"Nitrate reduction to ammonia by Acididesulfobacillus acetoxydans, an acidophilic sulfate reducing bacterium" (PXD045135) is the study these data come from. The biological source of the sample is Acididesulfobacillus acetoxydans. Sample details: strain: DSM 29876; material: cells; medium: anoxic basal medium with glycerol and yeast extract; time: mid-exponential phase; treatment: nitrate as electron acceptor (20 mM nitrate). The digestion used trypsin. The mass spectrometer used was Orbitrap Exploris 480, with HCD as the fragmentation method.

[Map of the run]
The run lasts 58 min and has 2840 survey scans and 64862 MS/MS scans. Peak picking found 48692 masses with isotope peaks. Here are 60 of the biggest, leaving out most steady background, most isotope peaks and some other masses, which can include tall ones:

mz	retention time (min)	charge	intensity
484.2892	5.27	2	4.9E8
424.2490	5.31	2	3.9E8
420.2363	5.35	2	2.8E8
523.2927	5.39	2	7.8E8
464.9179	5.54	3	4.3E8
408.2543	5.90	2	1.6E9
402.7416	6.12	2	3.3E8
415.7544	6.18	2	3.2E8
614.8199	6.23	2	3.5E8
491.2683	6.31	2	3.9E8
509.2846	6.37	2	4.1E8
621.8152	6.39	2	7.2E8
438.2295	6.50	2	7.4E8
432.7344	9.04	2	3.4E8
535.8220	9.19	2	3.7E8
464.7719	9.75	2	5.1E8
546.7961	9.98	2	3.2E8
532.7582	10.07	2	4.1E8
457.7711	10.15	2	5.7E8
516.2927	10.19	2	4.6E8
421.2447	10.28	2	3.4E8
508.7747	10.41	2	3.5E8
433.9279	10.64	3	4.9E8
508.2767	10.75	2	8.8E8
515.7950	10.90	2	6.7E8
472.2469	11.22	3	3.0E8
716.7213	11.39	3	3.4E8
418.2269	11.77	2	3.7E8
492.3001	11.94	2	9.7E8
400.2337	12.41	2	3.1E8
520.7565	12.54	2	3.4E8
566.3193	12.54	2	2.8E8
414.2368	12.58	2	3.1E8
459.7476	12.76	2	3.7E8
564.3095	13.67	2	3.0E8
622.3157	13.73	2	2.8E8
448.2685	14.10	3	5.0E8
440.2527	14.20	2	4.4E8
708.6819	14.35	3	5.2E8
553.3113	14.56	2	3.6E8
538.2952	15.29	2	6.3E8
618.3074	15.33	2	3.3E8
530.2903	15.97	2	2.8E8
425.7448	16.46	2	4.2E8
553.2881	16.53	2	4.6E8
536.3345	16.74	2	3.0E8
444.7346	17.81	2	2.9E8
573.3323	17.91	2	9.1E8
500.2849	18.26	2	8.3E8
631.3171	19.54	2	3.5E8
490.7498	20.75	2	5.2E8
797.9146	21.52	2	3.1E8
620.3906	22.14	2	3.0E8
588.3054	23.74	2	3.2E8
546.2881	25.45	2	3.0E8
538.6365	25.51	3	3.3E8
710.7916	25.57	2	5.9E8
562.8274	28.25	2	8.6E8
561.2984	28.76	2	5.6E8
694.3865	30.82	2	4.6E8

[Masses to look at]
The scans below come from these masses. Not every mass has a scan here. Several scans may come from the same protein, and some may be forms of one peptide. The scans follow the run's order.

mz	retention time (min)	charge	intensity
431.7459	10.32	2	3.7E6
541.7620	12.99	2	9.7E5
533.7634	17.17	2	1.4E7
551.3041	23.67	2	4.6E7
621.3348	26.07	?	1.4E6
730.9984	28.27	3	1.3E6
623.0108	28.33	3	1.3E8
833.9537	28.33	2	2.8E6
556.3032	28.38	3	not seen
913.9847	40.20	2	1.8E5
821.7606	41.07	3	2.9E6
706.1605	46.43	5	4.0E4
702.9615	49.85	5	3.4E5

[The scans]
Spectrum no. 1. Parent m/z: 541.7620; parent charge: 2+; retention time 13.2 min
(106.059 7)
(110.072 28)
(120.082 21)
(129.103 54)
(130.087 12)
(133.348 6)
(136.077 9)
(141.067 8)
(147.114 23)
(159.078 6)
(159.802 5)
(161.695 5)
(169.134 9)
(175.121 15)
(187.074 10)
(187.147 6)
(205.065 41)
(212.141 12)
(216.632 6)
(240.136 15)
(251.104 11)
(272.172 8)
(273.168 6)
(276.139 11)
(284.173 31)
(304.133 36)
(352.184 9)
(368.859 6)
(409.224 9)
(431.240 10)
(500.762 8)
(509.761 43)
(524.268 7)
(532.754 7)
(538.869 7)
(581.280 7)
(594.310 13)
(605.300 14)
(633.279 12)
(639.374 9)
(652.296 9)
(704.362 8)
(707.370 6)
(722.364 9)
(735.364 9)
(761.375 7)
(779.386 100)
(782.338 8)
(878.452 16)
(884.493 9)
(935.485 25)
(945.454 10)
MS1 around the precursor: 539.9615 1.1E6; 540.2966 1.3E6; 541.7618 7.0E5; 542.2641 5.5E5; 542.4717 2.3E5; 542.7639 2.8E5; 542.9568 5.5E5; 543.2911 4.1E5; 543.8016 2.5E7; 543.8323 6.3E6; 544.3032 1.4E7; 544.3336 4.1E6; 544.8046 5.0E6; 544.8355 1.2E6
Peak identities: Imm-H 110.072, Imm-F 120.082, y1-H2O 129.103, y1-NH3 130.087, Imm-Y 136.077, b2-CH4SO 141.067, y1 147.114, b2 205.065, b3-CH4SO 240.136, a3 276.139, y2 284.173, b3 304.133, y3 431.240, precursor-CH4SO^2+ 509.761, precursor-H2O^2+ 532.754, y4 594.310, y5 722.364, y6 779.386, y7 878.452, y8 935.485
Suggested sequence: M(+15.99)GVGQYFHK (99%)

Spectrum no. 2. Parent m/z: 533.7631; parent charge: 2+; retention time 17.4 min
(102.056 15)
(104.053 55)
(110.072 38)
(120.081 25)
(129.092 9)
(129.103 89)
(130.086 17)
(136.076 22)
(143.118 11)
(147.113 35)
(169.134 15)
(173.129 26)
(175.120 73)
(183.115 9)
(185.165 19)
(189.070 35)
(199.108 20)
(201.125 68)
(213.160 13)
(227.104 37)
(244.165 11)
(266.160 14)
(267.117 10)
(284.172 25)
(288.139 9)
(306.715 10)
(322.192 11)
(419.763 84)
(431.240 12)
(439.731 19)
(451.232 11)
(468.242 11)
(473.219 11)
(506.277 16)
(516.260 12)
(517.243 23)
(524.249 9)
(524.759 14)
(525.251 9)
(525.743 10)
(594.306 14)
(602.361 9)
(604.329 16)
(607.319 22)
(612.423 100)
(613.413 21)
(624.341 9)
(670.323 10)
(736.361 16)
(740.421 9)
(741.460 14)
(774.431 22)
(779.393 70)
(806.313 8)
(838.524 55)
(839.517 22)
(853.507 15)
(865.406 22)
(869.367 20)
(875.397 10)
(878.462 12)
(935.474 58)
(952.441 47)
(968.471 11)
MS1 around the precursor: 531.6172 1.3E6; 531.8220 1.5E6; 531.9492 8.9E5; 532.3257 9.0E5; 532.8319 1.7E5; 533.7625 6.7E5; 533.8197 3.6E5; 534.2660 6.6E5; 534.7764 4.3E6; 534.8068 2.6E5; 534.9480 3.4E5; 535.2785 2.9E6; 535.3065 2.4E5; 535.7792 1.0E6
Relative to scan 1, the neutral mass is about 16.00 Da lighter. Shared peaks include scan 1's y1, y2, y3, y4, y6, y7 and y8. Moved by the same mass: that scan's b2 to 189.070, b3 to 288.139.
Peak identities: Imm-M 104.053, Imm-H 110.072, Imm-F 120.081, y1-H2O 129.103, y1-NH3 130.086, Imm-Y 136.076, y1 147.113, b2 189.070, y2-H2O 266.160, y2 284.172, b3 288.139, y3 431.240, y7^2+ 439.731, y8^2+ 468.242, b5 473.219, precursor-H2O^2+ 524.759, precursor-NH3^2+ 525.251, y4 594.306, y6 779.393, y7 878.462, y8 935.474
Suggested sequence: MGVGQYFHK (99%)
Likely interfering peptide: ISEEGVEFR [z=2] - y1 175.120, b2 201.125, y3 451.232, y5 607.319, y6 736.361, y7 865.406, y8 952.441

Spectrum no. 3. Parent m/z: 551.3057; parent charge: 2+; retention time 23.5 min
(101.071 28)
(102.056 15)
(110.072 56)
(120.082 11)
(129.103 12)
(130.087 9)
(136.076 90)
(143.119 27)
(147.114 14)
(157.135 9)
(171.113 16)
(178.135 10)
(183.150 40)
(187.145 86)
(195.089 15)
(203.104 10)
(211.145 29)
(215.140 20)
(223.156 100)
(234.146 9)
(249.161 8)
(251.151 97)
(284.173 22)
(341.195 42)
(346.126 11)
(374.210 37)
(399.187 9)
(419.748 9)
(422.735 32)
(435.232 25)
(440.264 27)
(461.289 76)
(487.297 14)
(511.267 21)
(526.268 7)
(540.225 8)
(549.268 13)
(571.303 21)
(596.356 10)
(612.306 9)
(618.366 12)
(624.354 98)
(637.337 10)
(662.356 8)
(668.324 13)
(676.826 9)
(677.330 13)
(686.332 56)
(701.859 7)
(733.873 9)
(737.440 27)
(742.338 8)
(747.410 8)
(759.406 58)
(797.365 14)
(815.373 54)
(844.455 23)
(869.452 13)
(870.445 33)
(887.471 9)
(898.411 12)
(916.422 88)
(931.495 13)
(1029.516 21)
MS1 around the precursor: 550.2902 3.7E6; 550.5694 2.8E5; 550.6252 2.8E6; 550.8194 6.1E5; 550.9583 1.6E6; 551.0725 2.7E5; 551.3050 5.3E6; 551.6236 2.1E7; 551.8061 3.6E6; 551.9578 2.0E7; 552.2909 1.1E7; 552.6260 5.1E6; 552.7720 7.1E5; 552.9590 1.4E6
Peak identities: Imm-Q 101.071, Imm-E 102.056, y1-H2O 129.103, y1-NH3 130.087, y1 147.114, a2 187.145, b2 215.140, y2 234.146, y7-H2O^2+ 435.232, y4 549.268, y5 662.356, y6 759.406, y7-H2O 869.452, y7-NH3 870.445, y7 887.471
Suggested sequence: TIQPLWESK (99%)
Likely interfering peptide: HIPIYLTEDMVGHK [z=3] - b2 251.151, y2 284.173, y3 341.195, y4 440.264, b4 461.289, y5 571.303, b5 624.354, y6 686.332, b6 737.440, y7 815.373, y8 916.422, y9 1029.516

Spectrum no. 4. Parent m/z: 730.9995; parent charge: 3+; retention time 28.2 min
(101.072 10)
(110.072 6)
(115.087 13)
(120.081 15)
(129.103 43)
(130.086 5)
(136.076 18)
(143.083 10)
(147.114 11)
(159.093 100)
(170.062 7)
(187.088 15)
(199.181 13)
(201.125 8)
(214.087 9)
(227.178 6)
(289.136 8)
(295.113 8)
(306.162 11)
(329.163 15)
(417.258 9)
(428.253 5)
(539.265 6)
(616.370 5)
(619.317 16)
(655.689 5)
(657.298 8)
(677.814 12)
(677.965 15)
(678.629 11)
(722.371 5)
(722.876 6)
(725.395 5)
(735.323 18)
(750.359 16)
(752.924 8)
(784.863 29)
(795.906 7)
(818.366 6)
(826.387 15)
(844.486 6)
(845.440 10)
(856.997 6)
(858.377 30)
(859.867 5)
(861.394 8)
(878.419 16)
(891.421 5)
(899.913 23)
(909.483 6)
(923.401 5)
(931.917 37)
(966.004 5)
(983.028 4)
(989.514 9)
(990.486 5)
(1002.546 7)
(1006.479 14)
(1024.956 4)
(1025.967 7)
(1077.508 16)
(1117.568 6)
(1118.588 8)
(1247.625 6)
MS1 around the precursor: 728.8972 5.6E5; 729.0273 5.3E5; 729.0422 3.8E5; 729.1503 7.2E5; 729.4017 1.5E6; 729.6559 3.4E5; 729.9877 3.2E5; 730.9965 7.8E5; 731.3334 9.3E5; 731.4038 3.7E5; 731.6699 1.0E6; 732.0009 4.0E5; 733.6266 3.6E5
Peak identities: Imm-Q 101.072, a2 115.087, Imm-F 120.081, y1-H2O 129.103, y1-NH3 130.086, Imm-Y 136.076, b2 143.083, y1 147.114, Imm-W 159.093, FM(+15.99) internal 295.113, b3 329.163, y3 417.258, y9^2+ 539.265, y5 619.317, y11^2+ 677.814, y12^2+ 735.323, y6 750.359, y13^2+ 784.863, y14-CH4SO^2+ 826.387, y14^2+ 858.377, y7-NH3 861.394, y7 878.419, y15-CH4SO^2+ 899.913, y15-NH3^2+ 923.401, y15^2+ 931.917, y8 1006.479, y16^2+ 1024.956, y9 1077.508
Suggested sequence: AAWFM(+15.99)VDNYAQQMSDRNK (99%)

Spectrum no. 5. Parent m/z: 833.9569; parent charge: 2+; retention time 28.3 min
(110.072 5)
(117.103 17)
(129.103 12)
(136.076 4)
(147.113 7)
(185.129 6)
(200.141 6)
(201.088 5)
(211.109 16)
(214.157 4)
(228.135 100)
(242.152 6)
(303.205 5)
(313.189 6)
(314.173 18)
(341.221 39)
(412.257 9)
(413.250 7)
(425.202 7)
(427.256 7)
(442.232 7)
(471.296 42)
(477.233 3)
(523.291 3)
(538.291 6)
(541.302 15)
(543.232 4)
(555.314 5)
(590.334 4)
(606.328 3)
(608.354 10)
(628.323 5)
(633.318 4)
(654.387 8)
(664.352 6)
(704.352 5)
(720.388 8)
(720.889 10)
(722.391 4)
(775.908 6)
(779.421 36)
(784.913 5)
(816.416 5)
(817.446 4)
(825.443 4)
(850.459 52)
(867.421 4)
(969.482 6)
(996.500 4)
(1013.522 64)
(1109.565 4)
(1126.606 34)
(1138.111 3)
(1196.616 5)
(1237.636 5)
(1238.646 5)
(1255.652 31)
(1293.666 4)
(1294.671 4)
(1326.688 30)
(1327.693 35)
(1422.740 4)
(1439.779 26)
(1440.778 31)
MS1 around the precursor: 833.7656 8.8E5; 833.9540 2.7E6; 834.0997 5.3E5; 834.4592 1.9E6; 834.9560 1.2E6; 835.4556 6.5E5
Peak identities: Imm-H 110.072, y1-H2O 129.103, Imm-Y 136.076, y1 147.113, LA internal 185.129, a2 200.141, AE internal 201.088, b2-NH3 211.109, QL-CO internal 214.157, b2 228.135, QL internal 242.152, y3 303.205, QLA internal 313.189, LAE internal 314.173, b3 341.221, b4 412.257, LAEL internal 427.256, QLAE internal 442.232, y5 471.296, b5-H2O 523.291, b5 541.302, y6 608.354, y12^2+ 628.323, b6 654.387, y14^2+ 720.388, y14^2+ M+1 720.889, y15-NH3^2+ 775.908, y8 779.421, b7 817.446, precursor-NH3^2+ 825.443, y9 850.459, y10-NH3 996.500, y10 1013.522, y11 1126.606, b11 1196.616, y12-H2O 1237.636, y12-H2O M+1 1238.646, y12 1255.652, b12 1293.666, b12 M+1 1294.671, y13 1326.688, y13 M+1 1327.693, y14-NH3 1422.740, y14 1439.779, y14 M+1 1440.778
Suggested sequence: VQLAELYAGNHPAGVK (99%)

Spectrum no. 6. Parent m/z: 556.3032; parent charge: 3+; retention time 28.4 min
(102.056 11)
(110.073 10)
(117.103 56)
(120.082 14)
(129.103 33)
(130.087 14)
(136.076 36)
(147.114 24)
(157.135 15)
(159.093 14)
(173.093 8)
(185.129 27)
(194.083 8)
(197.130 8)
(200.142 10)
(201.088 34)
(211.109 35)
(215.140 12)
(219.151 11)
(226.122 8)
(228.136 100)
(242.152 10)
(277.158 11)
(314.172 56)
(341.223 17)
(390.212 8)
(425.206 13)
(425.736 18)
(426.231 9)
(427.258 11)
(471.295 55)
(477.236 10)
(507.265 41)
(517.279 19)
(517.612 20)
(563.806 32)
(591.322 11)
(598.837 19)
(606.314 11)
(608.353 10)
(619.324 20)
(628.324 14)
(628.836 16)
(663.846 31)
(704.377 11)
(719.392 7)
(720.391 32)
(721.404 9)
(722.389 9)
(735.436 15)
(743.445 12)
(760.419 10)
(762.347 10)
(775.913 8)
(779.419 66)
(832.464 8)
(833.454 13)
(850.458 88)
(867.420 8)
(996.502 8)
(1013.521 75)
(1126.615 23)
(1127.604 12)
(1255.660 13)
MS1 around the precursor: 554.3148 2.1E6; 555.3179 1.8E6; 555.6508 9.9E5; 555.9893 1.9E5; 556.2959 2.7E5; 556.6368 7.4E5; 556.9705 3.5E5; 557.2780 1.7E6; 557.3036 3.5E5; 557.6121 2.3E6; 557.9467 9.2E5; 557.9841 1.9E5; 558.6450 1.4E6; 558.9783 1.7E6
Same neutral mass as scan 5, in a different charge state and at about the same time. Recurring here: that scan's y6, y8, y9, y10, y11, y12, y12^2+ and y14^2+.
Peak identities: Imm-E 102.056, Imm-H 110.073, y1-H2O 129.103, y1-NH3 130.087, Imm-Y 136.076, y1 147.114, LA-CO internal 157.135, AE-CO internal 173.093, LA internal 185.129, a2 200.142, AE internal 201.088, b2-NH3 211.109, PAG internal 226.122, b2 228.136, QL internal 242.152, LY internal 277.158, LAE internal 314.172, b3 341.223, y8^2+ 390.212, y9^2+ 425.736, LAEL internal 427.258, y5 471.295, AELY internal 477.236, y10^2+ 507.265, y11^2+ 563.806, y6-NH3 591.322, y6 608.353, y12-H2O^2+ 619.324, y12^2+ 628.324, y13^2+ 663.846, y14^2+ 720.391, y15-NH3^2+ 775.913, y8 779.419, y9 850.458, y10-NH3 996.502, y10 1013.521, y11 1126.615, y12 1255.660
Suggested sequence: VQLAELYAGNHPAGVK (99%)

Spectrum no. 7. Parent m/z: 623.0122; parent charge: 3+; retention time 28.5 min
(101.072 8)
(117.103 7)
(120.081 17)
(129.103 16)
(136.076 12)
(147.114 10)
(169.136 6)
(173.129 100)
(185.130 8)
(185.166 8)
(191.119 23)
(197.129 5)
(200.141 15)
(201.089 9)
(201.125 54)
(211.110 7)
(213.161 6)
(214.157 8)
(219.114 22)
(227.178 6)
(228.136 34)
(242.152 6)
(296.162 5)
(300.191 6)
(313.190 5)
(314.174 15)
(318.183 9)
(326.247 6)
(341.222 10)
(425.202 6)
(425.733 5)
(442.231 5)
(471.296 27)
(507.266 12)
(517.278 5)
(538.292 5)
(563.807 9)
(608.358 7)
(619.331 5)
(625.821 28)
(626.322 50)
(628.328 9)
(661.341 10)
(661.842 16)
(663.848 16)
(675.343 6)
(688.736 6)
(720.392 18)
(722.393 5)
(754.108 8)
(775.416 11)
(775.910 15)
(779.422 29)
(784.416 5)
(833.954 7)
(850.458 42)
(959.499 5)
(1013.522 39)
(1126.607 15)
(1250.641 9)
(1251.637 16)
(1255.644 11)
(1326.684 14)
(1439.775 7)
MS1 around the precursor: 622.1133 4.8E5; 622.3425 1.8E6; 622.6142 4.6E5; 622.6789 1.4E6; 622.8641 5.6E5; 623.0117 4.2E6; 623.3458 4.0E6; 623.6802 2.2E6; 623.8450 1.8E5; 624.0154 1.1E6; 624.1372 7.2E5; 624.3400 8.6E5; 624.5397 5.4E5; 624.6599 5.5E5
Compared with scan 5, this peptide measures about 200.12 Da heavier. The two peak together, so the shorter may have broken off the longer in the ion source. Recurring here: that scan's y9, y10, y11, y12, y12^2+, y13, y14 and y14^2+.
Peak identities: Imm-Q 101.072, y1-H2O 129.103, Imm-Y 136.076, y1 147.114, a2 173.129, LA internal 185.130, VQ-CO internal 200.141, AE internal 201.089, b2 201.125, QL-CO internal 214.157, VQ internal 228.136, QL internal 242.152, LAE-H2O internal 296.162, b3 300.191, QLA internal 313.190, LAE internal 314.174, VQL internal 341.222, y9^2+ 425.733, QLAE internal 442.231, y5 471.296, y10^2+ 507.266, y11^2+ 563.807, y6 608.358, y12^2+ 628.328, y13^2+ 663.848, y14^2+ 720.392, y7 722.393, y15-H2O^2+ 775.416, y15-NH3^2+ 775.910, y8 779.422, y15^2+ 784.416, y16^2+ 833.954, y9 850.458, y10 1013.522, y11 1126.607, y12 1255.644, y13 1326.684, y14 1439.775
Suggested sequence: TVVQLAELYAGNHPAGVK (99%)

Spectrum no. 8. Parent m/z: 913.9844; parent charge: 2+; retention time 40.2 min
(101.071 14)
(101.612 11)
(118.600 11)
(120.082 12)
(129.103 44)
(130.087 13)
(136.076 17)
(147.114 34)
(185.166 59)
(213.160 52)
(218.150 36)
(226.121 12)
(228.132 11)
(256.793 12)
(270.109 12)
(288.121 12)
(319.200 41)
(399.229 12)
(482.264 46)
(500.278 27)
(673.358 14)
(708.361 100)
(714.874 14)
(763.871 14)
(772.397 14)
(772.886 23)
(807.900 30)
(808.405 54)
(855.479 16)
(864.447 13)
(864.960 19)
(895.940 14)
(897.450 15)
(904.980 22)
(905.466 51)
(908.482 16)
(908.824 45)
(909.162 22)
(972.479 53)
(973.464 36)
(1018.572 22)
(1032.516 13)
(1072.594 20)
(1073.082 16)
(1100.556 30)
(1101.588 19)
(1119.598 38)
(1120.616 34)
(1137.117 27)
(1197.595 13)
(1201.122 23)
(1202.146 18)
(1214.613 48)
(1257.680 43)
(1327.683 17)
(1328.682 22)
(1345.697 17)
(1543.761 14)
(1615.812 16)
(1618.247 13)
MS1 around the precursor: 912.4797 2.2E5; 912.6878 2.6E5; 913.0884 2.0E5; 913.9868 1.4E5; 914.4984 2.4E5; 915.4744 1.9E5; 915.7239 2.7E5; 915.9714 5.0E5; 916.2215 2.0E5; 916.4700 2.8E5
Peak identities: y1-H2O 129.103, y1-NH3 130.087, Imm-Y 136.076, y1 147.114, a2 185.166, b2 213.160, y2 218.150, ADT-H2O internal 270.109, ADT internal 288.121, y3 319.200, b4 399.229, y4 482.264, b5 500.278, b12^2+ 673.358, y6 708.361, y12^2+ 714.874, y13-NH3^2+ 763.871, y13^2+ 772.397, y14^2+ 807.900, y14^2+ M+1 808.405, b8 855.479, y15^2+ 864.447, precursor-H2O^2+ 904.980, precursor-NH3^2+ 905.466, y8 972.479, b9 1018.572, y9 1100.556, b10-H2O 1101.588, b10 1119.598, y10-NH3 1197.595, y10 1214.613, y11 1327.683, b12-NH3 1328.682, b12 1345.697, y13 1543.761
Suggested sequence: VLADTLNKYTPEYTAK (99%)

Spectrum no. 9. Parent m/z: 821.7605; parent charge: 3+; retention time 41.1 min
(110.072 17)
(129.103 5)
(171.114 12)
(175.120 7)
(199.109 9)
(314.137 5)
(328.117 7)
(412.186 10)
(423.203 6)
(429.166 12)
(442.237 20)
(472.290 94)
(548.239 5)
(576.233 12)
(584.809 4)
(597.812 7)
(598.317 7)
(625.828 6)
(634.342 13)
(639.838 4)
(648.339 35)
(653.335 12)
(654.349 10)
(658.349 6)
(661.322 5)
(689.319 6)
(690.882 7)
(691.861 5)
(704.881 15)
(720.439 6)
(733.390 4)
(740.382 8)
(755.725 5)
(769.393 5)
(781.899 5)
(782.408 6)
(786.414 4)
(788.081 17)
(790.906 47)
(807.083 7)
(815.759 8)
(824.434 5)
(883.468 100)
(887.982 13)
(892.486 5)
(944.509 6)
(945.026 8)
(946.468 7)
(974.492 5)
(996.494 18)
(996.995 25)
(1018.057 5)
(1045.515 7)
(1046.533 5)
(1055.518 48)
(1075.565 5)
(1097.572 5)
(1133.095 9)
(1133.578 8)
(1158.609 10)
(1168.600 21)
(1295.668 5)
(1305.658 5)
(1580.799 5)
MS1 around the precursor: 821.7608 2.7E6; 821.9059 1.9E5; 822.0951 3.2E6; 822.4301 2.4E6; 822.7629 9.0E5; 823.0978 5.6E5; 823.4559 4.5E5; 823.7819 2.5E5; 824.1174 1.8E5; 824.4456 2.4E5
Peak identities: Imm-H 110.072, a2 171.114, y1 175.120, b2 199.109, b3 314.137, PDD internal 328.117, DPQA internal 412.186, HIGD internal 423.203, b4 429.166, y8^2+ 442.237, y4 472.290, a5 548.239, b5 576.233, y11^2+ 584.809, b11^2+ 648.339, y12^2+ 653.335, y6 658.349, a6 661.322, b6 689.319, b12^2+ 704.881, b13^2+ 733.390, y20^3+ 755.725, y7-NH3 769.393, b14-H2O^2+ 781.899, b14-H2O^2+ M+1 782.408, y7 786.414, y21^3+ 788.081, b14^2+ 790.906, precursor-H2O^3+ 815.759, y8 883.468, y16^2+ 887.982, b18^2+ 996.494, b18^2+ M+1 996.995, y18^2+ 1018.057, b9 1045.515, y10 1055.518, y19^2+ 1075.565, y20^2+ 1133.095, b10 1158.609, y11 1168.600, b11 1295.668, y12 1305.658, b14 1580.799
Suggested sequence: TPDDFIKEVLHIGDPQADPTVR (99%)

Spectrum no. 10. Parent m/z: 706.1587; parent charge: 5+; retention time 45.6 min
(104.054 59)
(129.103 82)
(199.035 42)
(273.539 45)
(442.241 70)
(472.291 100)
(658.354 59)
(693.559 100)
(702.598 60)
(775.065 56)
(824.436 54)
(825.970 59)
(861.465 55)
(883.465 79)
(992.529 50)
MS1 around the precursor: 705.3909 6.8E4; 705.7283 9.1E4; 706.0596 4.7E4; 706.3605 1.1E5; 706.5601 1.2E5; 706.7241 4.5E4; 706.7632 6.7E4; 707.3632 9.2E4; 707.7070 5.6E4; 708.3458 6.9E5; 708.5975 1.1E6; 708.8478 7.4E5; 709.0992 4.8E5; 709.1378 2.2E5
Against scan 9, the neutral mass is about 1063.50 Da heavier. Recurring here: scan 9's y4, y6, y8 and y8^2+.
Peak identities: Imm-M 104.054, y8^2+ 442.241, y4 472.291, y6 658.354, y8 883.465
Suggested sequence: M(+15.99)GVGQYFHKTPDDFIKEVLHIGDPQADPTVR (60%)

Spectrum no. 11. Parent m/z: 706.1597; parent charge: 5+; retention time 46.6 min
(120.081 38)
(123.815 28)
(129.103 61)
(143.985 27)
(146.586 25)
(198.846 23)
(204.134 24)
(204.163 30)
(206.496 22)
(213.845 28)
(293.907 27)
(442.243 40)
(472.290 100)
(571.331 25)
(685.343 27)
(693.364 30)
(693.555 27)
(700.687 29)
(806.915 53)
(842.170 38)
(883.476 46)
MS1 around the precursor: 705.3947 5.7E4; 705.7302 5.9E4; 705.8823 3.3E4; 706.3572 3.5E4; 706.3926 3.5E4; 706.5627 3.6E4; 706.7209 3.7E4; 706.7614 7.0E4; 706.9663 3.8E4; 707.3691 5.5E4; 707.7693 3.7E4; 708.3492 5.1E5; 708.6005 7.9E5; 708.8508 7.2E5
Relative to scan 9, this peptide measures about 1063.50 Da heavier. The peaks in common include that scan's y4, y8 and y8^2+.
Peak identities: Imm-F 120.081, y8^2+ 442.243, y4 472.290, y8 883.476
Suggested sequence: M(+15.99)GVGQYFHKTPDDFIKEVLHIGDPQADPTVR (60%)

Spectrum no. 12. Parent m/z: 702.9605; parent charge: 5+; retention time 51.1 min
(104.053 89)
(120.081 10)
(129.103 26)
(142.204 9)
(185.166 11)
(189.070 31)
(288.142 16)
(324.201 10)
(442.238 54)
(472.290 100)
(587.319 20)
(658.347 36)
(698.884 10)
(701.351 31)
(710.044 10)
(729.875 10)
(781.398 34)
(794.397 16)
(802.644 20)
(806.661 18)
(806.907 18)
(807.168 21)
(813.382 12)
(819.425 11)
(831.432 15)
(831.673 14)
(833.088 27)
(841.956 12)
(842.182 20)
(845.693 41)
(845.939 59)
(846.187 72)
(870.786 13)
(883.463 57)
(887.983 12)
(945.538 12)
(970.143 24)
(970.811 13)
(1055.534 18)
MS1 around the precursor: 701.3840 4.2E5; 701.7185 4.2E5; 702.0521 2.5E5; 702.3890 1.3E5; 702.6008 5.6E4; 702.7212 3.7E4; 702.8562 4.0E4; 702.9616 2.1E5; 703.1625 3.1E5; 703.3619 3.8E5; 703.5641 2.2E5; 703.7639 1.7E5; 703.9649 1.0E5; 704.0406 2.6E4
Against scan 9, this peptide measures about 1047.51 Da heavier. The peaks in common include that scan's y4, y8, y8^2+ and y16^2+.
Peak identities: Imm-M 104.053, Imm-F 120.081, b2 189.070, b3 288.142, y8^2+ 442.238, y4 472.290, y5 587.319, b21^3+ 819.425, y8 883.463, y16^2+ 887.983
Suggested sequence: MGVGQYFHKTPDDFIKEVLHIGDPQADPTVR (90%)

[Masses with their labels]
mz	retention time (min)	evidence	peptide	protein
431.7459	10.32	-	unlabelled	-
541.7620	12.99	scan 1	M(+15.99)GVGQYFHK	Dimethyl sulfoxide reductase DmsA (A0A8S0WHC7)
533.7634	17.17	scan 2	MGVGQYFHK	Dimethyl sulfoxide reductase DmsA (A0A8S0WHC7)
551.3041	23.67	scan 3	TIQPLWESK	Dimethyl sulfoxide reductase DmsA (A0A8S0WHC7)
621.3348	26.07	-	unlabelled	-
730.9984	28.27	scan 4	AAWFM(+15.99)VDNYAQQMSDRNK	Dimethyl sulfoxide reductase DmsA (A0A8S0WHC7)
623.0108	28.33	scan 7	TVVQLAELYAGNHPAGVK	Dimethyl sulfoxide reductase DmsA (A0A8S0WHC7)
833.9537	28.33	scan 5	VQLAELYAGNHPAGVK	Dimethyl sulfoxide reductase DmsA (A0A8S0WHC7)
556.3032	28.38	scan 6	VQLAELYAGNHPAGVK	Dimethyl sulfoxide reductase DmsA (A0A8S0WHC7)
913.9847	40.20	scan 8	VLADTLNKYTPEYTAK	Dimethyl sulfoxide reductase DmsA (A0A8S0WHC7)
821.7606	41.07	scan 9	TPDDFIKEVLHIGDPQADPTVR	Dimethyl sulfoxide reductase DmsA (A0A8S0WHC7)
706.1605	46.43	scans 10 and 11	M(+15.99)GVGQYFHKTPDDFIKEVLHIGDPQADPTVR (uncertain)	Dimethyl sulfoxide reductase DmsA (A0A8S0WHC7), if the peptide is right
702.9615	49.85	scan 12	MGVGQYFHKTPDDFIKEVLHIGDPQADPTVR	Dimethyl sulfoxide reductase DmsA (A0A8S0WHC7)

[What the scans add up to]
- Scans 1, 2, 3, 4, 5, 6, 7, 8, 9 and 12: 8 peptides of Dimethyl sulfoxide reductase DmsA (DEACI_1722, A0A8S0WHC7). These scans cover residues 381-396, 404-421, 503-520, 574-582 and 595-625 of its 826 residues. Scans 10 and 11 may belong here too.